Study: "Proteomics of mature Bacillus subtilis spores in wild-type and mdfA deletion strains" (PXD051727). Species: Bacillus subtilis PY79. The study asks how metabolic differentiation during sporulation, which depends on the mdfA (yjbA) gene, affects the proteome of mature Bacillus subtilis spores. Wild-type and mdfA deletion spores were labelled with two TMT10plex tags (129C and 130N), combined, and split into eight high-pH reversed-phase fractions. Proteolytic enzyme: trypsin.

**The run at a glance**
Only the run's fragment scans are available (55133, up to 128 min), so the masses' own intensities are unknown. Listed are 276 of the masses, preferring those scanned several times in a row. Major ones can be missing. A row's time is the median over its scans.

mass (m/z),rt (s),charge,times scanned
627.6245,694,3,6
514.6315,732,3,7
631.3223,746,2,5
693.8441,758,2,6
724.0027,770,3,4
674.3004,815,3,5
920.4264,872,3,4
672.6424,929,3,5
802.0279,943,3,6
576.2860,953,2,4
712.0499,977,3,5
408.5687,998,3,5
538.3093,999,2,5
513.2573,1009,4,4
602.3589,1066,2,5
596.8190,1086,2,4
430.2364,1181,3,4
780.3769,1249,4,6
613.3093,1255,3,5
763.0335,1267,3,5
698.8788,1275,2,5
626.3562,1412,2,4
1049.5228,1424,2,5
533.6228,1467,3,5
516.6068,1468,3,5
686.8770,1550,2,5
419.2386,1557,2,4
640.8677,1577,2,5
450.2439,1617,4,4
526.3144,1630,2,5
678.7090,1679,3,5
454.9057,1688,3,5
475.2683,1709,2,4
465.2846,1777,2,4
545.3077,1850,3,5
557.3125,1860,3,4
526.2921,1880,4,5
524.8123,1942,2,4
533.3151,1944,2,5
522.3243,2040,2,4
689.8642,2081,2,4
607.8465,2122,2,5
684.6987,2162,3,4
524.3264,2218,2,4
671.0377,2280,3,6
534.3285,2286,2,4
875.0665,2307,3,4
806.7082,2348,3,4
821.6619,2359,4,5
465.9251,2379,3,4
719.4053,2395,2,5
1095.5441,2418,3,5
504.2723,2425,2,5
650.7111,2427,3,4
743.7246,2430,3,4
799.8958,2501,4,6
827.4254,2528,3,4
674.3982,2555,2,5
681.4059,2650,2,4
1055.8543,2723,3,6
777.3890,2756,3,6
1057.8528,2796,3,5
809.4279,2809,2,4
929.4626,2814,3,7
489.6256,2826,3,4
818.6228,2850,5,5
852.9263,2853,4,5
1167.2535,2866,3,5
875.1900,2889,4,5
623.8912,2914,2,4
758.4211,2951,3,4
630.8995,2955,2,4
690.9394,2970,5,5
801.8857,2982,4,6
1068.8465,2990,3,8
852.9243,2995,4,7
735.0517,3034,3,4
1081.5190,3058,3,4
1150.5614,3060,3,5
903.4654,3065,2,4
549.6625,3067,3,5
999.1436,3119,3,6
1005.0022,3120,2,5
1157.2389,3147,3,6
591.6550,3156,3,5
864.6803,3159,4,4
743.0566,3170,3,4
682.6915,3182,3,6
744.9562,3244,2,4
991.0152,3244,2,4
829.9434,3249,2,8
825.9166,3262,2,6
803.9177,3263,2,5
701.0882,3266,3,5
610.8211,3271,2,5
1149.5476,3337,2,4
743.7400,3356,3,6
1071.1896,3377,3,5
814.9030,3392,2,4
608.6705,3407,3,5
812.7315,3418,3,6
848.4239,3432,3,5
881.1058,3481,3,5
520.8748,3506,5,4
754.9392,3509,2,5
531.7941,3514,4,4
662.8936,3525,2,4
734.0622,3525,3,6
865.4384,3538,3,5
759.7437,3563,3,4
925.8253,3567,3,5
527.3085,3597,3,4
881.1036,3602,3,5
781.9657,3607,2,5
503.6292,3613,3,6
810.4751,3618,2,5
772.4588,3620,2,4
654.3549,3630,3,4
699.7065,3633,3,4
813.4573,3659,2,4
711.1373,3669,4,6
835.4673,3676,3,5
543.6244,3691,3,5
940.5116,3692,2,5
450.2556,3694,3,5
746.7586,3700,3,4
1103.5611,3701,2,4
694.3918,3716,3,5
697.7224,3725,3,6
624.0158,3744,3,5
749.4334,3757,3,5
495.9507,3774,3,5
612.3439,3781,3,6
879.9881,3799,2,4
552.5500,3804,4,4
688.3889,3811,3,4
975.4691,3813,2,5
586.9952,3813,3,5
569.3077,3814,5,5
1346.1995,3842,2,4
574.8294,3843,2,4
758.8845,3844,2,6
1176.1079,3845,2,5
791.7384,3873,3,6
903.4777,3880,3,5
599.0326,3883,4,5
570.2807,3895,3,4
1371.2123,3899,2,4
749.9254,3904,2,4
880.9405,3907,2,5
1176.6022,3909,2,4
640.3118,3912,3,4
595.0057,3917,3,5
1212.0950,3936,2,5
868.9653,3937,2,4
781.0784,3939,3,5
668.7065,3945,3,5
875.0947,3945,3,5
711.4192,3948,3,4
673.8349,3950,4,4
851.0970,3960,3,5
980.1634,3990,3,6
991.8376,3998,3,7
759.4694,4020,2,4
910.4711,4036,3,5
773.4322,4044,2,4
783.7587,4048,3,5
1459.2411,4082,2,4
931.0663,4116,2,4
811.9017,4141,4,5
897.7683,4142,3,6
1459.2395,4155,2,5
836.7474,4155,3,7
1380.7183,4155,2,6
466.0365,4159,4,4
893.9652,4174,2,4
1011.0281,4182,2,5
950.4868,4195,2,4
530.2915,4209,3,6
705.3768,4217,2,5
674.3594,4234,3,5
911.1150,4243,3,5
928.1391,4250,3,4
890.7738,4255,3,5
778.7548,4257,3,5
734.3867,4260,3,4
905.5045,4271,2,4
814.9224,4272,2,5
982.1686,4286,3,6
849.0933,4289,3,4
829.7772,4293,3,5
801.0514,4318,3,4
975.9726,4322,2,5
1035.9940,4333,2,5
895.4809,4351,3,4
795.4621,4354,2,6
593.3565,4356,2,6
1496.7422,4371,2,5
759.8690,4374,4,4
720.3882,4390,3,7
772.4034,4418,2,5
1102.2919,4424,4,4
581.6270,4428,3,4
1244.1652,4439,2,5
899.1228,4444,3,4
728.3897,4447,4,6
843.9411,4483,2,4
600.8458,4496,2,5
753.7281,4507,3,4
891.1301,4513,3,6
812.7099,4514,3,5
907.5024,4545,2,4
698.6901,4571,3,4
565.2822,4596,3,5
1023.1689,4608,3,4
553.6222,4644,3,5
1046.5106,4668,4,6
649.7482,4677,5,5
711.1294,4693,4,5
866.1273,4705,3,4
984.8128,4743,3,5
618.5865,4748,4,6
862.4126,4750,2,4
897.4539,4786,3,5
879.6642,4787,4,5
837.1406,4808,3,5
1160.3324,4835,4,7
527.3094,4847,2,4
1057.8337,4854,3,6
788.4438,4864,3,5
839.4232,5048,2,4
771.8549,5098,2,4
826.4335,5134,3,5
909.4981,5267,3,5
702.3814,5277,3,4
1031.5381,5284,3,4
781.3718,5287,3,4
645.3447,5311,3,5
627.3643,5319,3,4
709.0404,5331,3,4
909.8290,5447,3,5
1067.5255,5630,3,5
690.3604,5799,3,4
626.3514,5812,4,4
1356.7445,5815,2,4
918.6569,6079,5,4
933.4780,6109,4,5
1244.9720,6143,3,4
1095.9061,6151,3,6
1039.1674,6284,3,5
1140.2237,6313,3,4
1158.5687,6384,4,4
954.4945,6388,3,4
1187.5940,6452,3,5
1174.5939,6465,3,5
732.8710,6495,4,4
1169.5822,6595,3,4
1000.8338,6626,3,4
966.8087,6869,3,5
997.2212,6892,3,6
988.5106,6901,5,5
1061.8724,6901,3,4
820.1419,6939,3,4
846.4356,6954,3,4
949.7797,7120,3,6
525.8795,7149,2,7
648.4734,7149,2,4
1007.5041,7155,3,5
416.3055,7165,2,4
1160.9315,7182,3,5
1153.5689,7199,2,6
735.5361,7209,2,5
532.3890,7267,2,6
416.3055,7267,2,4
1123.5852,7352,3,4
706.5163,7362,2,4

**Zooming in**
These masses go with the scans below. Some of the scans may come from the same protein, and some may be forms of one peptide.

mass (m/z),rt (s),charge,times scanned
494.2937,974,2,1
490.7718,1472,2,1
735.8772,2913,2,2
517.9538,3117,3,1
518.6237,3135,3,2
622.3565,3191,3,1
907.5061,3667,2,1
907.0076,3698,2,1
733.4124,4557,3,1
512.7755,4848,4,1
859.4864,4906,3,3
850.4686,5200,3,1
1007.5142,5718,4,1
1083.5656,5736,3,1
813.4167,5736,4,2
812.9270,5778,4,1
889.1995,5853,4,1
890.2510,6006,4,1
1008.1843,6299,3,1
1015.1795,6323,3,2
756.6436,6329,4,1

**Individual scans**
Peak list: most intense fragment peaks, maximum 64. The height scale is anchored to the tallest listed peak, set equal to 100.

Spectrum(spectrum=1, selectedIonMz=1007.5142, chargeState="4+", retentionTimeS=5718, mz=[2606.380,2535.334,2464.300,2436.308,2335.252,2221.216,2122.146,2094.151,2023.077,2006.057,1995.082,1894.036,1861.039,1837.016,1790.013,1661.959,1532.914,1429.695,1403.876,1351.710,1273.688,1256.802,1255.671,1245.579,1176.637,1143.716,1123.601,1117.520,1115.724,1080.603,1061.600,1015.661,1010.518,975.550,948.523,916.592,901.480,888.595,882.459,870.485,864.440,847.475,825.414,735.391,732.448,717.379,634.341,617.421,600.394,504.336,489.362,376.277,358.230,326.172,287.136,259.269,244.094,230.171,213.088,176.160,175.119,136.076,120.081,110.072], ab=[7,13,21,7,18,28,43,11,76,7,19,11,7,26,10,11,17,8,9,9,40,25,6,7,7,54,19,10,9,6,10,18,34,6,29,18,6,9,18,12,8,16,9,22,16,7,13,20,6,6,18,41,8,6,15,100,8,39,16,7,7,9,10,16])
Annotated peaks:
110.07: Imm-H
120.08: Imm-F
136.08: Imm-Y
175.12: y1
230.17: tag ion
825.41: y7
888.60: a4
916.59: b4
1015.66: b5
1115.72: a6
1117.52: y9
1143.72: b6
1245.58: y10
1256.80: b7
1403.88: b8
1429.70: y12
1532.91: b9
1661.96: b10
1790.01: b11
1861.04: b12
ID: [TMT6plex]-DK[TMT6plex]TIVQLFEEQAAN[Deamidated]TPDHTALQYEGESLTYR [0.60]; or [TMT6plex]-DK[TMT6plex]TIVQLFEEQAANTPDHTALQYEGESLTYR picked at isotope +1 [0.25]
Source protein: Surfactin synthase subunit 1 (srfAA, P27206)

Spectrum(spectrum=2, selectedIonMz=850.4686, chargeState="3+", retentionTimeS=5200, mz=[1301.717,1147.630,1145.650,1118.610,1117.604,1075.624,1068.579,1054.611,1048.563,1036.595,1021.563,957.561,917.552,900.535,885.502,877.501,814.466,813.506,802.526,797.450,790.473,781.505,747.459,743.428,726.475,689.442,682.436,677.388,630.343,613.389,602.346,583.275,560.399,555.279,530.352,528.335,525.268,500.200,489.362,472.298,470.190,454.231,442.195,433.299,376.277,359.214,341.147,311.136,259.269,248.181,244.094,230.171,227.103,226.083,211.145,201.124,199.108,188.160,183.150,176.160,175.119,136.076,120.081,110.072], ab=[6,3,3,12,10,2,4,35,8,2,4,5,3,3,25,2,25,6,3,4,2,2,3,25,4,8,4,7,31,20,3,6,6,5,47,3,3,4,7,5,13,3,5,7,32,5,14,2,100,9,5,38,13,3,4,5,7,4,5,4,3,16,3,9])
Annotated peaks:
136.08: Imm-Y
230.17: tag ion
376.28: y1
489.36: y2
500.20: int PESAD
560.40: y3
602.35: a5
630.34: b5
689.44: y4
743.43: b6
802.53: y5
814.47: b7
885.50: b8
900.54: y6-17
917.55: y6
1048.56: b9
1075.62: y8
1147.63: b10
1301.72: y10
ID: [TMT6plex]-GGNTAIAAYVTPESADIEALK[TMT6plex] [0.99]
Source protein: Surfactin synthase subunit 1 (srfAA, P27206)

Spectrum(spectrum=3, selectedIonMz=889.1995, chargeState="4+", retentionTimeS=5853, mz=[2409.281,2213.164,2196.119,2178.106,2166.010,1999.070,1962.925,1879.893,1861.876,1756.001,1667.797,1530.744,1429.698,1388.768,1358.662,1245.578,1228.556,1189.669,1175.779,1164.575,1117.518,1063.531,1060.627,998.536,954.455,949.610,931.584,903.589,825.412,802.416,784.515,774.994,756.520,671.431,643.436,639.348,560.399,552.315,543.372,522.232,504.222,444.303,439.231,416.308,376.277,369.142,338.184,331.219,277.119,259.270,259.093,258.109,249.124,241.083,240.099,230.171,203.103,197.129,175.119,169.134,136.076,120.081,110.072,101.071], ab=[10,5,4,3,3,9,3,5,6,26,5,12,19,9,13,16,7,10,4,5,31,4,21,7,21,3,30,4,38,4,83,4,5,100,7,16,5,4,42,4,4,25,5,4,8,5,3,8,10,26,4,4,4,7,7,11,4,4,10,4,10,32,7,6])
Annotated peaks:
101.07: Imm-Q
110.07: Imm-H
120.08: Imm-F
136.08: Imm-Y
175.12: y1
230.17: tag ion
240.10: int EQ-18
241.08: int EE-18
249.12: int FE-28
258.11: int EQ
259.09: int EE
277.12: int FE
331.22: b1
338.18: y2
416.31: a2
439.23: y3
444.30: b2
522.23: int PDHTA
543.37: b3
552.32: y4
639.35: y5
643.44: a4
671.43: b4
756.52: a5
784.52: b5
825.41: y7
903.59: a6
931.58: b6
954.46: y8
1060.63: b7
1117.52: y9
1189.67: b8
1228.56: y10-17
1245.58: y10
1358.66: y11
1388.77: b10
1429.70: y12
1530.74: y13
1667.80: y14
1861.88: y16-18
1879.89: y16
1962.93: y17-18
2166.01: y19
2178.11: b18-18
2196.12: b18
ID: [TMT6plex]-TIVQLFEEQAANTPDHTALQYEGESLTYR [0.99]
Source protein: Surfactin synthase subunit 1 (srfAA, P27206)

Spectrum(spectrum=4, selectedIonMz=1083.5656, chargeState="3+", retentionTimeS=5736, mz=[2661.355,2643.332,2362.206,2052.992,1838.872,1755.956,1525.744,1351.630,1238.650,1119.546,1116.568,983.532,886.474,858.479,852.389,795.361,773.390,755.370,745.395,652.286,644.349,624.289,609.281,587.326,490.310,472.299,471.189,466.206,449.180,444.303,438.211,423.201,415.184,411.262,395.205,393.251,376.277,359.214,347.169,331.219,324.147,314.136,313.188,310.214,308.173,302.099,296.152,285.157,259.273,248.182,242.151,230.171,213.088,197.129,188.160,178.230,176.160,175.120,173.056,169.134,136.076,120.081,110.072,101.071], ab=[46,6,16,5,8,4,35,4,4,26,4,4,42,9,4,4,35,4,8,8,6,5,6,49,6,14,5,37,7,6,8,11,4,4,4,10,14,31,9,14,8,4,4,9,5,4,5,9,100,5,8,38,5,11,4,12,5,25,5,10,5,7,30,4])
Annotated peaks:
101.07: Imm-Q
120.08: Imm-F
136.08: Imm-Y
169.13: int PV-28
173.06: int DG
175.12: y1
197.13: int PV
230.17: tag ion
302.10: int DGE
310.21: int LPV
314.14: int PTD
331.22: a1
347.17: y3
359.21: b1
411.26: int PVLT
415.18: int LDGE
444.30: a2
472.30: b2
587.33: b3
644.35: b4
745.40: a5
773.39: b5
852.39: y7
858.48: a6
886.47: b6
983.53: b7
1119.55: y10
1525.74: y13
1838.87: y16
2052.99: y18
2362.21: y21
2643.33: y24-18
2661.36: y24
ID: [TMT6plex]-ELDGELPVLTLPTDYSRPAVQTFEGDR picked at isotope +1 [0.99]
Source protein: Surfactin synthase subunit 1 (srfAA, P27206)

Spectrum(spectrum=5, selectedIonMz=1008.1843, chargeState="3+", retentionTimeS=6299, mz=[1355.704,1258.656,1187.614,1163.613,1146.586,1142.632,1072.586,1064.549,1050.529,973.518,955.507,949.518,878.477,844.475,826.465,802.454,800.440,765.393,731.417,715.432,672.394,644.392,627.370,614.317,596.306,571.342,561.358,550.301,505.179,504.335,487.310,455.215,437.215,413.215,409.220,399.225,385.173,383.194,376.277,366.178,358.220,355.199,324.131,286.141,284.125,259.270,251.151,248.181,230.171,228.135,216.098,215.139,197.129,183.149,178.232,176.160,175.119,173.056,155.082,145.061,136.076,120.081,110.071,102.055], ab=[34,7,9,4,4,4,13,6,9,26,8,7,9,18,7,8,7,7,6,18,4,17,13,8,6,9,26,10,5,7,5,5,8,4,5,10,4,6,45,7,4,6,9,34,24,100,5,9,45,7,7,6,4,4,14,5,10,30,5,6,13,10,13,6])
Annotated peaks:
102.06: Imm-E
120.08: Imm-F
136.08: Imm-Y
175.12: y1
230.17: tag ion
731.42: b5
800.44: y7
802.45: b6
949.52: b7
1064.55: b8
ID: [TMT6plex]-ETALSAFDAQDYPLEDLIGNVQVQR picked at isotope +1 [0.80]; or another sequence or form [0.20]
Source protein: Surfactin synthase subunit 1 (srfAA, P27206), if the peptide is right

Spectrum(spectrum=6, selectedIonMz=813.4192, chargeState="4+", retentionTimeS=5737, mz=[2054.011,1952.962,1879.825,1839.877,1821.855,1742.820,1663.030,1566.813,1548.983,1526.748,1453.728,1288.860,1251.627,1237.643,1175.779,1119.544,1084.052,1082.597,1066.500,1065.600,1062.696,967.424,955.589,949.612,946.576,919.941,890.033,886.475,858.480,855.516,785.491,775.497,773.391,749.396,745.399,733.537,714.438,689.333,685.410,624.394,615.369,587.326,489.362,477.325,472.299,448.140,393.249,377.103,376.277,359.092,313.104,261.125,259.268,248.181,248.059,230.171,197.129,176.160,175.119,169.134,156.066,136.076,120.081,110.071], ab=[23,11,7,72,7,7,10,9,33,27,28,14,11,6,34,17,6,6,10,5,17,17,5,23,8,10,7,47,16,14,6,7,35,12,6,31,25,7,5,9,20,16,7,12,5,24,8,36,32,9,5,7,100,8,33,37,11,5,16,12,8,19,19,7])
Annotated peaks:
120.08: Imm-F
136.08: Imm-Y
175.12: y1
230.17: tag ion
472.30: b2
587.33: b3
745.40: a5
773.39: b5
858.48: a6
886.48: b6
919.94: y16(2+)
1082.60: b8
1119.54: y10
1821.86: y16-17
ID: [TMT6plex]-ELDGELPVLTLPTDYSRPAVQTFEGDR picked at isotope +3 [0.85]; or another sequence or form [0.15]
Source protein: Surfactin synthase subunit 1 (srfAA, P27206)

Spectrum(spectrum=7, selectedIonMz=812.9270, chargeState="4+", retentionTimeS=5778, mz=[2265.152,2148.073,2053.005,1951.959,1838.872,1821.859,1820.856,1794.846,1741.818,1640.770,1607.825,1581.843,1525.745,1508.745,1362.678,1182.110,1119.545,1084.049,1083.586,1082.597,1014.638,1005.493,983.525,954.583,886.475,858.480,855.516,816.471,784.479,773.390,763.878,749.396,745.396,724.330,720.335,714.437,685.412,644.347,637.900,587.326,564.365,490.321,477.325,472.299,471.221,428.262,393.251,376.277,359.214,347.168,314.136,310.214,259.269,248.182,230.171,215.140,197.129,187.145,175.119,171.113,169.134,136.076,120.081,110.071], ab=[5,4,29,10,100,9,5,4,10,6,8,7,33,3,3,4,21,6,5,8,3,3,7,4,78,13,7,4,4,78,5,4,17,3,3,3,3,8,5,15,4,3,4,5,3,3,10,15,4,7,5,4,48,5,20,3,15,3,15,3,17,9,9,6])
Annotated peaks:
120.08: Imm-F
136.08: Imm-Y
169.13: int PV-28
171.11: int AV
175.12: y1
187.15: int LT-28
197.13: int PV
215.14: int LT
230.17: tag ion
310.21: int LPV
314.14: int PTD
347.17: y3
359.21: b1
472.30: b2
587.33: b3
644.35: b4
720.34: int PTDYSR
724.33: y6
745.40: a5
773.39: b5
858.48: a6
886.48: b6
983.53: b7
1082.60: b8
1119.55: y10
1362.68: y12
1525.75: y13
1640.77: y14
1741.82: y15
1820.86: y16-18
1821.86: y16-17
1838.87: y16
1951.96: y17
2053.01: y18
2148.07: y19-18
2265.15: y20
ID: [TMT6plex]-ELDGELPVLTLPTDYSRPAVQTFEGDR picked at isotope +1 [0.99]
Source protein: Surfactin synthase subunit 1 (srfAA, P27206)

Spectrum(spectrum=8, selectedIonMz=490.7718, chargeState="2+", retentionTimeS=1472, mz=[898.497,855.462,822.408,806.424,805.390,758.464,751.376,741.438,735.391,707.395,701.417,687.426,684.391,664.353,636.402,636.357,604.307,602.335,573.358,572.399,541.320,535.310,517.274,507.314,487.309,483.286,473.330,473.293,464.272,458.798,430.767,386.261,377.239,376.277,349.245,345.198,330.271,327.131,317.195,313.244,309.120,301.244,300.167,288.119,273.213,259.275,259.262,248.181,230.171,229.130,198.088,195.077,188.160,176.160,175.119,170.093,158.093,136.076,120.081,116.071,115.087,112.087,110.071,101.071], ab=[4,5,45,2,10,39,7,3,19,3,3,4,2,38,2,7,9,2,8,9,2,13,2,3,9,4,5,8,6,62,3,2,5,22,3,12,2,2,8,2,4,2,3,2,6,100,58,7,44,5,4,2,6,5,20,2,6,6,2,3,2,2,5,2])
Annotated peaks:
112.09: Imm-R-17
120.08: Imm-F
158.09: y1-17
175.12: y1
229.13: y2-17
230.17: tag ion
288.12: int SAE
300.17: y3-17
317.20: y3
349.25: a1
377.24: b1
464.27: b2
507.31: a3
517.27: y5
535.31: b3
604.31: y6
636.36: a4
664.35: b4
707.40: a5
735.39: b5
806.42: b6
ID: [TMT6plex]-FSAEAAR [0.99]
Source protein: 2,3-dihydroxybenzoate-AMP ligase (dhbE, P40871)

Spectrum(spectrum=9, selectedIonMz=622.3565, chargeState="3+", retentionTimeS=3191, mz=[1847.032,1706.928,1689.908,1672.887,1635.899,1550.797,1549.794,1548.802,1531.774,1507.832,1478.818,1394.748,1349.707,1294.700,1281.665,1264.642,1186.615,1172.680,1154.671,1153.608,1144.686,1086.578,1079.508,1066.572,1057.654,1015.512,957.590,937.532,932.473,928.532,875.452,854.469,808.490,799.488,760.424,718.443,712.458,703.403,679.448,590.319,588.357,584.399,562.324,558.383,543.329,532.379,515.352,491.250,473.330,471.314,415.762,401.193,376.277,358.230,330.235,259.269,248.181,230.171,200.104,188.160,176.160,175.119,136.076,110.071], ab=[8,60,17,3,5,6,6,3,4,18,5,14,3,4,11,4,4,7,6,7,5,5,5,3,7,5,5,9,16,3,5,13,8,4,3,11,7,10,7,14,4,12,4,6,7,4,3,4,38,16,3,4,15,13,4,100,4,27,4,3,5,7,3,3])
Annotated peaks:
175.12: y1
230.17: tag ion
330.24: a1
358.23: b1
471.31: b2
515.35: y2-17
532.38: y2
584.40: b3
679.45: y3
712.46: b4
799.49: b5
808.49: y4
928.53: b6
937.53: y5
1066.57: y6
1153.61: y7
1186.62: b8
1264.64: y8-17
1281.67: y8
1394.75: y9
1507.83: y10
ID: [TMT6plex]-QLIQSEEEFK[TMT6plex]R [0.99]
Source protein: Monothiol bacilliredoxin BrxC (brxC, P39914)

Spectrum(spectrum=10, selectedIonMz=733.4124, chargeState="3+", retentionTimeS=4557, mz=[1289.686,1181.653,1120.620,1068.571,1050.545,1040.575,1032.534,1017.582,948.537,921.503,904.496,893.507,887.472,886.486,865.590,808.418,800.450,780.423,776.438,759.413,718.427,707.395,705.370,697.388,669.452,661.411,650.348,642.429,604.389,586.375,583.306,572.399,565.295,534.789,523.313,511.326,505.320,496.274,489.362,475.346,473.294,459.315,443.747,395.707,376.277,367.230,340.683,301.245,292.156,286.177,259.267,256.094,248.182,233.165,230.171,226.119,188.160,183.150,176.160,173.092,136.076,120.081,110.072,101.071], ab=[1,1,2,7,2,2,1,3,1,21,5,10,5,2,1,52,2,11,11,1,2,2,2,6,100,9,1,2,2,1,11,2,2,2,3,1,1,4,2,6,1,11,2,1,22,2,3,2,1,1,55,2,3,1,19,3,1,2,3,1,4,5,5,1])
Annotated peaks:
101.07: Imm-Q
110.07: Imm-H
120.08: Imm-F
226.12: int PQ
230.17: tag ion
292.16: b3(2+)
340.68: b4(2+)
367.23: b1
376.28: y1
395.71: b5-18(2+)
443.75: y6-18(2+)
475.35: y2
496.27: b2
534.79: b7(2+)
565.30: b3-18
583.31: b3
586.38: y3-18
604.39: y3
661.41: y4
759.41: y5-17
776.44: y5
780.42: a5
808.42: b5
886.49: y6-18
887.47: y6-17
893.51: a6
904.50: y6
921.50: b6
1017.58: y7
1040.58: a7
1068.57: b7
1181.65: b8
ID: [TMT6plex]-HESPQIFIIQN[Deamidated]GEVK[TMT6plex] [0.99]
Source protein: Monothiol bacilliredoxin BrxC (brxC, P39914)

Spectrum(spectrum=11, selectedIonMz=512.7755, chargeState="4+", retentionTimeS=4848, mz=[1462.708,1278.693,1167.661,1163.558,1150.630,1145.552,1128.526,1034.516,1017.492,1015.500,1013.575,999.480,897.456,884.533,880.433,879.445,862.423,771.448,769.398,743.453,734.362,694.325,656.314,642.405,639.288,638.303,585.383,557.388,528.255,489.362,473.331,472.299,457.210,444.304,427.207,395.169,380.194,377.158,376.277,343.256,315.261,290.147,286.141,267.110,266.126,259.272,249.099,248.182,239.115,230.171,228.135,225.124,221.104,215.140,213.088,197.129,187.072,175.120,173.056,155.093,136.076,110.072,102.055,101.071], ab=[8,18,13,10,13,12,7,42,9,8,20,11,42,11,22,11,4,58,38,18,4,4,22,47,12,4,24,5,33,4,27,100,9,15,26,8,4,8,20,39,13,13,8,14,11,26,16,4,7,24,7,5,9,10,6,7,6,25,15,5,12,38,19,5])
Annotated peaks:
101.07: Imm-Q
102.06: Imm-E
110.07: Imm-H
175.12: y1
187.07: int GE
221.10: int TH-18
230.17: tag ion
239.12: int TH
249.10: int EH-18
266.13: int HQ
267.11: int EH
290.15: y2
315.26: a1
343.26: b1
377.16: int EHQ-18
380.19: int IEH
395.17: int EHQ
427.21: y3
444.30: a2
472.30: b2
528.26: y4
557.39: a3
585.38: b3
638.30: y5-18
639.29: y5-17
642.41: b4
656.31: y5
743.45: a5
769.40: y6
771.45: b5
879.45: y7-18
880.43: y7-17
884.53: b6
897.46: y7
1013.58: b7
1017.49: y8-17
1034.52: y8
1145.55: y9-18
1150.63: b8
1163.56: y9
1278.69: b9
1462.71: y12
ID: [TMT6plex]-IELGEIEHQLQTHDR picked at isotope +1 [0.99]
Source protein: Surfactin synthase subunit 1 (srfAA, P27206)

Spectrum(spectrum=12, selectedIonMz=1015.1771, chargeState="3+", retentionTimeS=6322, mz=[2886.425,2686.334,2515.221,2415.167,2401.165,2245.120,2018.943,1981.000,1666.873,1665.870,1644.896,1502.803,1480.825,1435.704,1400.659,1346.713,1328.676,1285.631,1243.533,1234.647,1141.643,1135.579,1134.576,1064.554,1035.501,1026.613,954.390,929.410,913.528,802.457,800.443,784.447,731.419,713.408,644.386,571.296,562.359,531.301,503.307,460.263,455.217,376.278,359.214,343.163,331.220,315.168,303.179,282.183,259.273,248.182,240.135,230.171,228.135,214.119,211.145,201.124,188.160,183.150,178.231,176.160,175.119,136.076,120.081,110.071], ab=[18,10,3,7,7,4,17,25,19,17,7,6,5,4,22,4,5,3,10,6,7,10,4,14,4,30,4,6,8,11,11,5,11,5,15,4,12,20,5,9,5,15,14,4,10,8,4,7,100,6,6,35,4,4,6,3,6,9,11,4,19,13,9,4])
Annotated peaks:
120.08: Imm-F
136.08: Imm-Y
175.12: y1
230.17: tag ion
303.18: y2
331.22: a1
359.21: b1
455.22: int PLED
460.26: b2
503.31: a3
531.30: b3
644.39: b4
713.41: b5-18
731.42: b5
784.45: b6-18
800.44: y7
802.46: b6
913.53: y8
1026.61: y9
1064.55: b8
1141.64: y10
1400.66: b11
1480.83: y13
2415.17: b20
ID: [TMT6plex]-ETALSAFDAQDYPLEDLIGNVQVQR plus a sodium ion in place of a proton (+21.982 Da), site not determined [0.90]
Source protein: Surfactin synthase subunit 1 (srfAA, P27206)

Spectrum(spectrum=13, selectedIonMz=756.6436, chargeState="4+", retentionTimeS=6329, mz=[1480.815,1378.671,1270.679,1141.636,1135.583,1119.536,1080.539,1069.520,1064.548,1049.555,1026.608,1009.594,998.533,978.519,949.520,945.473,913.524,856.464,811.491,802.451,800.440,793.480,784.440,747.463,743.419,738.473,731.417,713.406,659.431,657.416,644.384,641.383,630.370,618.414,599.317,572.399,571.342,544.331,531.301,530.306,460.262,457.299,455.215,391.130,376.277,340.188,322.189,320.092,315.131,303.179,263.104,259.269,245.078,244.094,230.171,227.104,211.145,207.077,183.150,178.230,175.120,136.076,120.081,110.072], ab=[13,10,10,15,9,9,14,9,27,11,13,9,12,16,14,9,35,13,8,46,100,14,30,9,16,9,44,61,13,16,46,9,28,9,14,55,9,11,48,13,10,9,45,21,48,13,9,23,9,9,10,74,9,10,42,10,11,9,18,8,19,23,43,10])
Annotated peaks:
120.08: Imm-F
136.08: Imm-Y
175.12: y1
183.15: int PL-28
211.15: int PL
230.17: tag ion
244.09: int QD
245.08: int ED
263.10: int FD
303.18: y2
315.13: int DAQ
340.19: int PLE
455.22: int PLED
460.26: b2
530.31: y4
531.30: b3
644.38: b4
713.41: b5-18
731.42: b5
743.42: y6
784.44: b6-18
800.44: y7
802.45: b6
913.52: y8
949.52: b7
1026.61: y9
1064.55: b8
1135.58: b9
1141.64: y10
1270.68: y11
1378.67: b11
1480.82: y13
ID: [TMT6plex]-ETALSAFDAQDYPLEDLIGNVQVQR picked at isotope +2 [0.99]
Source protein: Surfactin synthase subunit 1 (srfAA, P27206)

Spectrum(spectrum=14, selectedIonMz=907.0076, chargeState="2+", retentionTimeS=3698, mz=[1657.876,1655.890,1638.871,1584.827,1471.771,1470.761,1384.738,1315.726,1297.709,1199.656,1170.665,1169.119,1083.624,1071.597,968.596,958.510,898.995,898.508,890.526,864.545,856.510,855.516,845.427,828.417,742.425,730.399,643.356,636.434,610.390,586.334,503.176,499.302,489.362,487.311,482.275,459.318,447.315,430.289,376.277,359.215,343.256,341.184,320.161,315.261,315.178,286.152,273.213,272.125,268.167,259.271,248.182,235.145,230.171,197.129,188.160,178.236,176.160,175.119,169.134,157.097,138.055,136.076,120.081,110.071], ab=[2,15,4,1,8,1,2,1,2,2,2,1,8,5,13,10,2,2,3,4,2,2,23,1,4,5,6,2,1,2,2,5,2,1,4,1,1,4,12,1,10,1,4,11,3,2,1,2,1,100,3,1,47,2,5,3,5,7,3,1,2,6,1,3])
Annotated peaks:
175.12: y1
230.17: tag ion
268.17: int PVA
286.15: y3-17
315.26: a1
341.18: int VGSP
343.26: b1
430.29: b2
459.32: a3
482.28: y5-17
487.31: b3
499.30: y5
586.33: y6
643.36: y7
730.40: b5
742.43: y8
845.43: b6
855.52: y9
958.51: b7
968.60: y10
1071.60: b8
1083.62: y11
1170.67: b9
1470.76: y15
ID: [TMT6plex]-ISGQDDIIVGSPVAGR [0.50]; or [TMT6plex]-LSGQDDIIVGSPVAGR [0.50]
Source protein: Surfactin synthase subunit 1 (srfAA, P27206)

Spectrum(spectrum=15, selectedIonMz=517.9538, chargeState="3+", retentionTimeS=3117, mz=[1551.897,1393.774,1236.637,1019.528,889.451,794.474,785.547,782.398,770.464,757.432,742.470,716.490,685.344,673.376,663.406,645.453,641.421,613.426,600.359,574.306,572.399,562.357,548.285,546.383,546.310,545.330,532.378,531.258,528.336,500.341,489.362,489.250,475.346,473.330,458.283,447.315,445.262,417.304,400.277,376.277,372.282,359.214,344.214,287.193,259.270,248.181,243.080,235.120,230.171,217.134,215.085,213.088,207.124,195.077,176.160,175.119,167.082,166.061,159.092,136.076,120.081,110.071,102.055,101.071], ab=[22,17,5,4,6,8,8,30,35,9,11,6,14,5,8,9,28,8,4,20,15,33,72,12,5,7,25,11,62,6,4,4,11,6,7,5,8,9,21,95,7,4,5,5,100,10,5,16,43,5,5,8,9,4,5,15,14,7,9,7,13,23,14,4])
Annotated peaks:
101.07: Imm-Q
102.06: Imm-E
110.07: Imm-H
120.08: Imm-F
175.12: y1
230.17: tag ion
287.19: b1
372.28: a2
400.28: b2
500.34: a3
528.34: b3
531.26: y4-17
548.29: y4
613.43: a4
641.42: b4
685.34: y5
742.47: a5
770.46: b5
782.40: y6
ID: [TMT6plex]-GIQLEPHPFER [0.99]
Source protein: Surfactin synthase subunit 1 (srfAA, P27206)

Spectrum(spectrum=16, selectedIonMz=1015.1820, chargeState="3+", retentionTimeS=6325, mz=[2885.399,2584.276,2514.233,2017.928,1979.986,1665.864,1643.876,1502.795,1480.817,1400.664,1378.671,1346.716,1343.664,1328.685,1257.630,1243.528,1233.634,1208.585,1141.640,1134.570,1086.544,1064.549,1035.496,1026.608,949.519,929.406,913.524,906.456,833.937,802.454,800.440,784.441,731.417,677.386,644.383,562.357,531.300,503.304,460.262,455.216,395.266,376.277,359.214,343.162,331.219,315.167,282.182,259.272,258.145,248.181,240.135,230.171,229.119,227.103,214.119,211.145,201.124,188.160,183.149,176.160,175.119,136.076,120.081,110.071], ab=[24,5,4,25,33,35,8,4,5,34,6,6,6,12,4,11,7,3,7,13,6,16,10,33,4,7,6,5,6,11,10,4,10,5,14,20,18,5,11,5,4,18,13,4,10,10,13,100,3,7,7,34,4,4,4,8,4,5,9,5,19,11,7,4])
Same precursor as scan 12 and at about the same time. The peaks in common include scan 12's b8, b11, y1, y7, y8, y9, y10 and y13.
Annotated peaks:
120.08: Imm-F
136.08: Imm-Y
175.12: y1
183.15: int PL-28
201.12: int LS
211.15: int PL
214.12: int NV
229.12: int DL
230.17: tag ion
331.22: a1
359.21: b1
455.22: int PLED
460.26: b2
503.30: a3
531.30: b3
644.38: b4
731.42: b5
784.44: b6-18
800.44: y7
802.45: b6
913.52: y8
949.52: b7
1026.61: y9
1064.55: b8
1141.64: y10
1400.66: b11
1480.82: y13
1643.88: y14
1979.99: y17
2017.93: b16
2514.23: b21
2584.28: y23
ID: [TMT6plex]-ETALSAFDAQDYPLEDLIGNVQVQR plus a sodium ion in place of a proton (+21.982 Da), site not determined [0.90]
Source protein: Surfactin synthase subunit 1 (srfAA, P27206)

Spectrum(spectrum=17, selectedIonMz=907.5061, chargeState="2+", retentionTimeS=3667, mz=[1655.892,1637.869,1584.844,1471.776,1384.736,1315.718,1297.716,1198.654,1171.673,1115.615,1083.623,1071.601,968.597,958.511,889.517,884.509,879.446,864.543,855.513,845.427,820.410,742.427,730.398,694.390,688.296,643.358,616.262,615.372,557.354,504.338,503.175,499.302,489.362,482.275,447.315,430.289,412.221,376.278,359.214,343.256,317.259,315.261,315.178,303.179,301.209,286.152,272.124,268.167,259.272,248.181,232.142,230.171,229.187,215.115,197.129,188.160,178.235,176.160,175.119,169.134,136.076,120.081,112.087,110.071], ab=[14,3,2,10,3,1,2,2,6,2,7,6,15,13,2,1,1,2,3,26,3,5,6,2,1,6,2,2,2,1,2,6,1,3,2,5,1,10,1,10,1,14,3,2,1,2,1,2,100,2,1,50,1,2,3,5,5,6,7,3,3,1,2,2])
Annotated peaks:
112.09: Imm-R-17
175.12: y1
215.12: y2-17
230.17: tag ion
232.14: y2
268.17: int PVA
286.15: y3-17
303.18: y3
315.26: a1
343.26: b1
430.29: b2
482.28: y5-17
499.30: y5
615.37: b4
643.36: y7
730.40: b5
742.43: y8
845.43: b6
855.51: y9
958.51: b7
968.60: y10
1071.60: b8
1083.62: y11
1198.65: y12
ID: [TMT6plex]-ISGQDDIIVGSPVAGR picked at isotope +1 [0.50]; or [TMT6plex]-LSGQDDIIVGSPVAGR picked at isotope +1 [0.50]
Source protein: Surfactin synthase subunit 1 (srfAA, P27206)

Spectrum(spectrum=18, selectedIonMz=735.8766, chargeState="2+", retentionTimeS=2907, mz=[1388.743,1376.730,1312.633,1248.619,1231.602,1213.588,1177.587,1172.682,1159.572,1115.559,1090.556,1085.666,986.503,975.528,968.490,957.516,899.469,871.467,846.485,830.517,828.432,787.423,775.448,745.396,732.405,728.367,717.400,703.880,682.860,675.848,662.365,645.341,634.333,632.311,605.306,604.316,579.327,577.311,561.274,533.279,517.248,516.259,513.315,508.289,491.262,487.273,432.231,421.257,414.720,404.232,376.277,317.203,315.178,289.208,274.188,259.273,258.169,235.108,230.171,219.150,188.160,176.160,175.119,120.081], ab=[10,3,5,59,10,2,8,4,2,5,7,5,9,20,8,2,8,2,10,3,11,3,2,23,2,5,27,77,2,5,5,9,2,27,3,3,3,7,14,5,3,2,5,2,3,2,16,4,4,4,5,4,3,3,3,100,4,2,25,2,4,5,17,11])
Annotated peaks:
120.08: Imm-F
175.12: y1
230.17: tag ion
274.19: y2
289.21: a1
317.20: b1
404.23: a2
421.26: y3
432.23: b2
491.26: y4-17
508.29: y4
533.28: a3
561.27: b3
579.33: y5
604.32: a4
632.31: b4
662.37: y6-64
703.88: prec-64(2+)
717.40: a5
745.40: b5
775.45: y7-64
828.43: b6-64
846.49: y8-64
899.47: b7-64
975.53: y9-64
986.50: b8-64
1090.56: y10-64
ID: [TMT6plex]-SDEAIM[Oxidation]ASFVR [0.99]
Source protein: Surfactin synthase subunit 1 (srfAA, P27206)

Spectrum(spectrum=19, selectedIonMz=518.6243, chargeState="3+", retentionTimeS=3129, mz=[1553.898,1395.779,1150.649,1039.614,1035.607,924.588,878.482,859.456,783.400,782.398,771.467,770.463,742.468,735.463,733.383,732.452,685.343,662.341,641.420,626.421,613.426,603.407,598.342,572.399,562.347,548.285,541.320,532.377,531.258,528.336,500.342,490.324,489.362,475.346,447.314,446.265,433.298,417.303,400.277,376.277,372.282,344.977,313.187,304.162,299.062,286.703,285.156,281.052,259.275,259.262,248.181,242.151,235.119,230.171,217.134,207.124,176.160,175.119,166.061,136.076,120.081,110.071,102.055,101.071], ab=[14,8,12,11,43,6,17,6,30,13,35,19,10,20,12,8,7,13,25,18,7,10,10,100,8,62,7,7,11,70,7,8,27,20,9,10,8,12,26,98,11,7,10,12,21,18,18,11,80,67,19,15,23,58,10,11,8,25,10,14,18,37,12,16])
Annotated peaks:
101.07: Imm-Q
102.06: Imm-E
110.07: Imm-H
120.08: Imm-F
175.12: y1
230.17: tag ion
304.16: y2
372.28: a2
400.28: b2
500.34: a3
528.34: b3
531.26: y4-17
548.29: y4
613.43: a4
641.42: b4
685.34: y5
742.47: a5
770.46: b5
771.47: b5 isotope
782.40: y6
783.40: y6 isotope
ID: [TMT6plex]-GIQLEPHPFER picked at isotope +2 [0.99]
Source protein: Surfactin synthase subunit 1 (srfAA, P27206)

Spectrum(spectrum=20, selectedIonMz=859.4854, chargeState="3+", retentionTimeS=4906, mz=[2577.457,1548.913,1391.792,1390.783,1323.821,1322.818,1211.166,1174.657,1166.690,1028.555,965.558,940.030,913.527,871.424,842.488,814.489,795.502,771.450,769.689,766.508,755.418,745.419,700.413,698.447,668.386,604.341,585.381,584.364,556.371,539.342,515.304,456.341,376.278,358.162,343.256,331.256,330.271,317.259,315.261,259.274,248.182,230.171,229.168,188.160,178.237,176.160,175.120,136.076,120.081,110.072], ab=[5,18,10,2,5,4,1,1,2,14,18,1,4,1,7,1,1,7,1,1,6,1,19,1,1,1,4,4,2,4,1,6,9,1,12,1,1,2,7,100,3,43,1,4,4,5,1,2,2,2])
Annotated peaks:
136.08: Imm-Y
230.17: tag ion
315.26: a1
343.26: b1
358.16: int LED
376.28: y1
456.34: b2
539.34: y2
584.36: int PEK[TMT6plex]
585.38: b3
668.39: y3
700.41: b4
755.42: y4
771.45: b5
814.49: a6
842.49: b6
913.53: b7
965.56: y6
1028.56: b8
1322.82: y7
1323.82: y7 isotope
1548.91: y9
ID: [TMT6plex]-LLEDAAADPEK[TMT6plex]PISEYK[TMT6plex] [0.99]
Source protein: Surfactin synthase subunit 1 (srfAA, P27206)

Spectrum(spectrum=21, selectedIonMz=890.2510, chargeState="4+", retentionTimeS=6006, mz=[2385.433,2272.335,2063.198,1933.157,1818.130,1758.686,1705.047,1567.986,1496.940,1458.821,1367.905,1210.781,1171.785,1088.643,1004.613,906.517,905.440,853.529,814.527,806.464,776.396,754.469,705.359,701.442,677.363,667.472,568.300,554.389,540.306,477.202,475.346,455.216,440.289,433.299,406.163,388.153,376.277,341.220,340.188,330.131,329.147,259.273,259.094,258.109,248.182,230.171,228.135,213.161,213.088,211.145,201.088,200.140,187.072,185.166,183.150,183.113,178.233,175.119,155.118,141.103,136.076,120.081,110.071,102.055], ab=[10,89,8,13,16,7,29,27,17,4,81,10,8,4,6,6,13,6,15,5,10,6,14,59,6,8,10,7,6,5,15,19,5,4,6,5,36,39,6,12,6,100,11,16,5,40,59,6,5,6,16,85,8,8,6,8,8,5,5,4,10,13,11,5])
Annotated peaks:
102.06: Imm-E
110.07: Imm-H
120.08: Imm-F
183.15: int LP-28
185.17: int IV-28
187.07: int GE
200.14: a2
201.09: int EA
211.15: int LP
213.16: int IV
228.14: b2
230.17: tag ion
258.11: int AGE
259.09: int EE
329.15: int AGEA
330.13: int EAE
340.19: int PLE
341.22: b3
376.28: y1
388.15: int EEF-18
406.16: int EEF
440.29: b4
455.22: int PLED
475.35: y2
477.20: int AEEF
554.39: int PVK[TMT6plex]
568.30: int PLEDL
667.47: int PVK[TMT6plex]L
701.44: y4
705.36: int PLEDLH
814.53: y5
1171.79: y6
1367.91: y8
1496.94: y9
1567.99: y10
1705.05: y11
1818.13: y12
1933.16: y13
2272.34: y16
2385.43: y17
ID: NIIVAGEAEEFLPLEDLHAEPVK[TMT6plex]LPEVK[TMT6plex] [0.99]
Source protein: 2,3-dihydroxybenzoate-AMP ligase (dhbE, P40871)

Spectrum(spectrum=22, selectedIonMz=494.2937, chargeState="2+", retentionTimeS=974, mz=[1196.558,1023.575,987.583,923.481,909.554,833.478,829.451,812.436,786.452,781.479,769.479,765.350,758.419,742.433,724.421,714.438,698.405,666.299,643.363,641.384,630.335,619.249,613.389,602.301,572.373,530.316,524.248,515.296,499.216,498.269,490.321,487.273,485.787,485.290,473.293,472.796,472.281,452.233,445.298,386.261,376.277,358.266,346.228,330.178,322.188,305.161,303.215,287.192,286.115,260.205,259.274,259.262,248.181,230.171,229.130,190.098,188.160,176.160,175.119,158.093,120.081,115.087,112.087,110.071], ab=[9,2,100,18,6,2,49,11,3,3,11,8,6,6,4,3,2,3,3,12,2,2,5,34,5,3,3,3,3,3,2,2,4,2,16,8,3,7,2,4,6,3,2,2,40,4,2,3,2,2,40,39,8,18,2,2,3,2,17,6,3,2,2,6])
Annotated peaks:
112.09: Imm-R-17
158.09: y1-17
175.12: y1
229.13: y2-17
230.17: tag ion
287.19: b1
330.18: y3-17
358.27: a2
386.26: b2
445.30: a3
473.29: b3
485.29: prec-18(2+)
498.27: y5-17
515.30: y5
613.39: a5
641.38: b5
714.44: a6
724.42: b6-18
742.43: b6
987.58: prec
ID: [TMT6plex]-GVSPATAR [0.99]
Source protein: Octanoyl-[GcvH]:protein N-octanoyltransferase (lipL, P39648)

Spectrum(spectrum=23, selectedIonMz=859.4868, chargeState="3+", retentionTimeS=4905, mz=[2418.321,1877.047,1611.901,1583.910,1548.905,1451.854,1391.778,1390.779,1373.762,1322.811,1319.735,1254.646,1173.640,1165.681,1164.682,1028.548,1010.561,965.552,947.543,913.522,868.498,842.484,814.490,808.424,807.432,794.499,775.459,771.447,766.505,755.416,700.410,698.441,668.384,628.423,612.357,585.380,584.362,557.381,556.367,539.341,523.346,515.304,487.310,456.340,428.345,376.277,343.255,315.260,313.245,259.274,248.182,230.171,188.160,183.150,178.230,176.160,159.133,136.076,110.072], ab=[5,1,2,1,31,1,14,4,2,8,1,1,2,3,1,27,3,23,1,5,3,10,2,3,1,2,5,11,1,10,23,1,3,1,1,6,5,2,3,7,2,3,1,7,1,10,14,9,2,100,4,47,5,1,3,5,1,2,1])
Same precursor as scan 20 and at about the same time. The peaks in common include scan 20's b8, y1, y2, y3, y4, y6, y7 and y9.
Annotated peaks:
136.08: Imm-Y
230.17: tag ion
315.26: a1
343.26: b1
376.28: y1
428.35: a2
456.34: b2
487.31: int EK[TMT6plex]
539.34: y2
584.36: int PEK[TMT6plex]
585.38: b3
668.38: y3
700.41: b4
755.42: y4
771.45: b5
794.50: int PEK[TMT6plex]PI
814.49: a6
842.48: b6
868.50: y5
913.52: b7
947.54: y6-18
965.55: y6
1010.56: b15-18(2+)
1028.55: b8
1254.65: b10
1322.81: y7
1451.85: y8
1548.91: y9
1583.91: a11
1611.90: b11
1877.05: y13
ID: [TMT6plex]-LLEDAAADPEK[TMT6plex]PISEYK[TMT6plex] [0.99]
Source protein: Surfactin synthase subunit 1 (srfAA, P27206)

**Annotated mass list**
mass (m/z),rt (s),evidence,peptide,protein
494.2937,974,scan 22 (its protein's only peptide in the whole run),[TMT6plex]-GVSPATAR,lipL (rests on one peptide)
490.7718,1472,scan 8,[TMT6plex]-FSAEAAR,dhbE
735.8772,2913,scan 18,[TMT6plex]-SDEAIM[Oxidation]ASFVR,srfAA
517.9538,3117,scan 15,[TMT6plex]-GIQLEPHPFER,srfAA
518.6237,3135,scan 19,[TMT6plex]-GIQLEPHPFER picked at isotope +2,srfAA
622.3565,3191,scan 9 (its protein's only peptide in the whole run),[TMT6plex]-QLIQSEEEFK[TMT6plex]R,brxC (rests on one peptide)
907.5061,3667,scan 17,[TMT6plex]-ISGQDDIIVGSPVAGR picked at isotope +1 (I or L uncertain),srfAA
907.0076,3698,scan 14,[TMT6plex]-ISGQDDIIVGSPVAGR (I or L uncertain),srfAA
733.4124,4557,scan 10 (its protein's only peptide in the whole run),[TMT6plex]-HESPQIFIIQN[Deamidated]GEVK[TMT6plex],brxC (rests on one peptide)
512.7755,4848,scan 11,[TMT6plex]-IELGEIEHQLQTHDR picked at isotope +1,srfAA
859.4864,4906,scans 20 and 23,[TMT6plex]-LLEDAAADPEK[TMT6plex]PISEYK[TMT6plex],srfAA
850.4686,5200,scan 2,[TMT6plex]-GGNTAIAAYVTPESADIEALK[TMT6plex],srfAA
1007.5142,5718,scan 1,[TMT6plex]-DK[TMT6plex]TIVQLFEEQAAN[Deamidated]TPDHTALQYEGESLTYR (uncertain),srfAA
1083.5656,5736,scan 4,[TMT6plex]-ELDGELPVLTLPTDYSRPAVQTFEGDR picked at isotope +1,srfAA
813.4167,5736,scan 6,[TMT6plex]-ELDGELPVLTLPTDYSRPAVQTFEGDR picked at isotope +3,srfAA
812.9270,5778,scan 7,[TMT6plex]-ELDGELPVLTLPTDYSRPAVQTFEGDR picked at isotope +1,srfAA
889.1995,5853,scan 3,[TMT6plex]-TIVQLFEEQAANTPDHTALQYEGESLTYR,srfAA
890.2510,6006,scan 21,NIIVAGEAEEFLPLEDLHAEPVK[TMT6plex]LPEVK[TMT6plex],dhbE
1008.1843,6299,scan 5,[TMT6plex]-ETALSAFDAQDYPLEDLIGNVQVQR picked at isotope +1 (uncertain),"srfAA, if the peptide is right"
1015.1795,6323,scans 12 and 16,"[TMT6plex]-ETALSAFDAQDYPLEDLIGNVQVQR plus a sodium ion in place of a proton (+21.982 Da), site not determined",srfAA
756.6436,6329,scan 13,[TMT6plex]-ETALSAFDAQDYPLEDLIGNVQVQR picked at isotope +2,srfAA

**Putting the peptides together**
- Scans 1, 2, 3, 4, 6, 7, 11, 12, 13, 14, 15, 16, 17, 18, 19, 20 and 23: 10 peptides of Surfactin synthase subunit 1 (srfAA, P27206). These scans cover residues 1147-1157, 1464-1480, 1504-1534, 1912-1926, 2283-2309, 2348-2363, 2400-2424, 2450-2460 and 2969-2989 of its 3587 residues. Scan 5 may belong here too.
- Scans 8 and 21: 2 peptides of 2,3-dihydroxybenzoate-AMP ligase (dhbE, P40871). These scans cover residues 153-180 and 310-316 of its 539 residues.
- Scans 9 and 10: 2 peptides of Monothiol bacilliredoxin BrxC (brxC, P39914). These scans cover residues 4-14 and 76-90 of its 108 residues.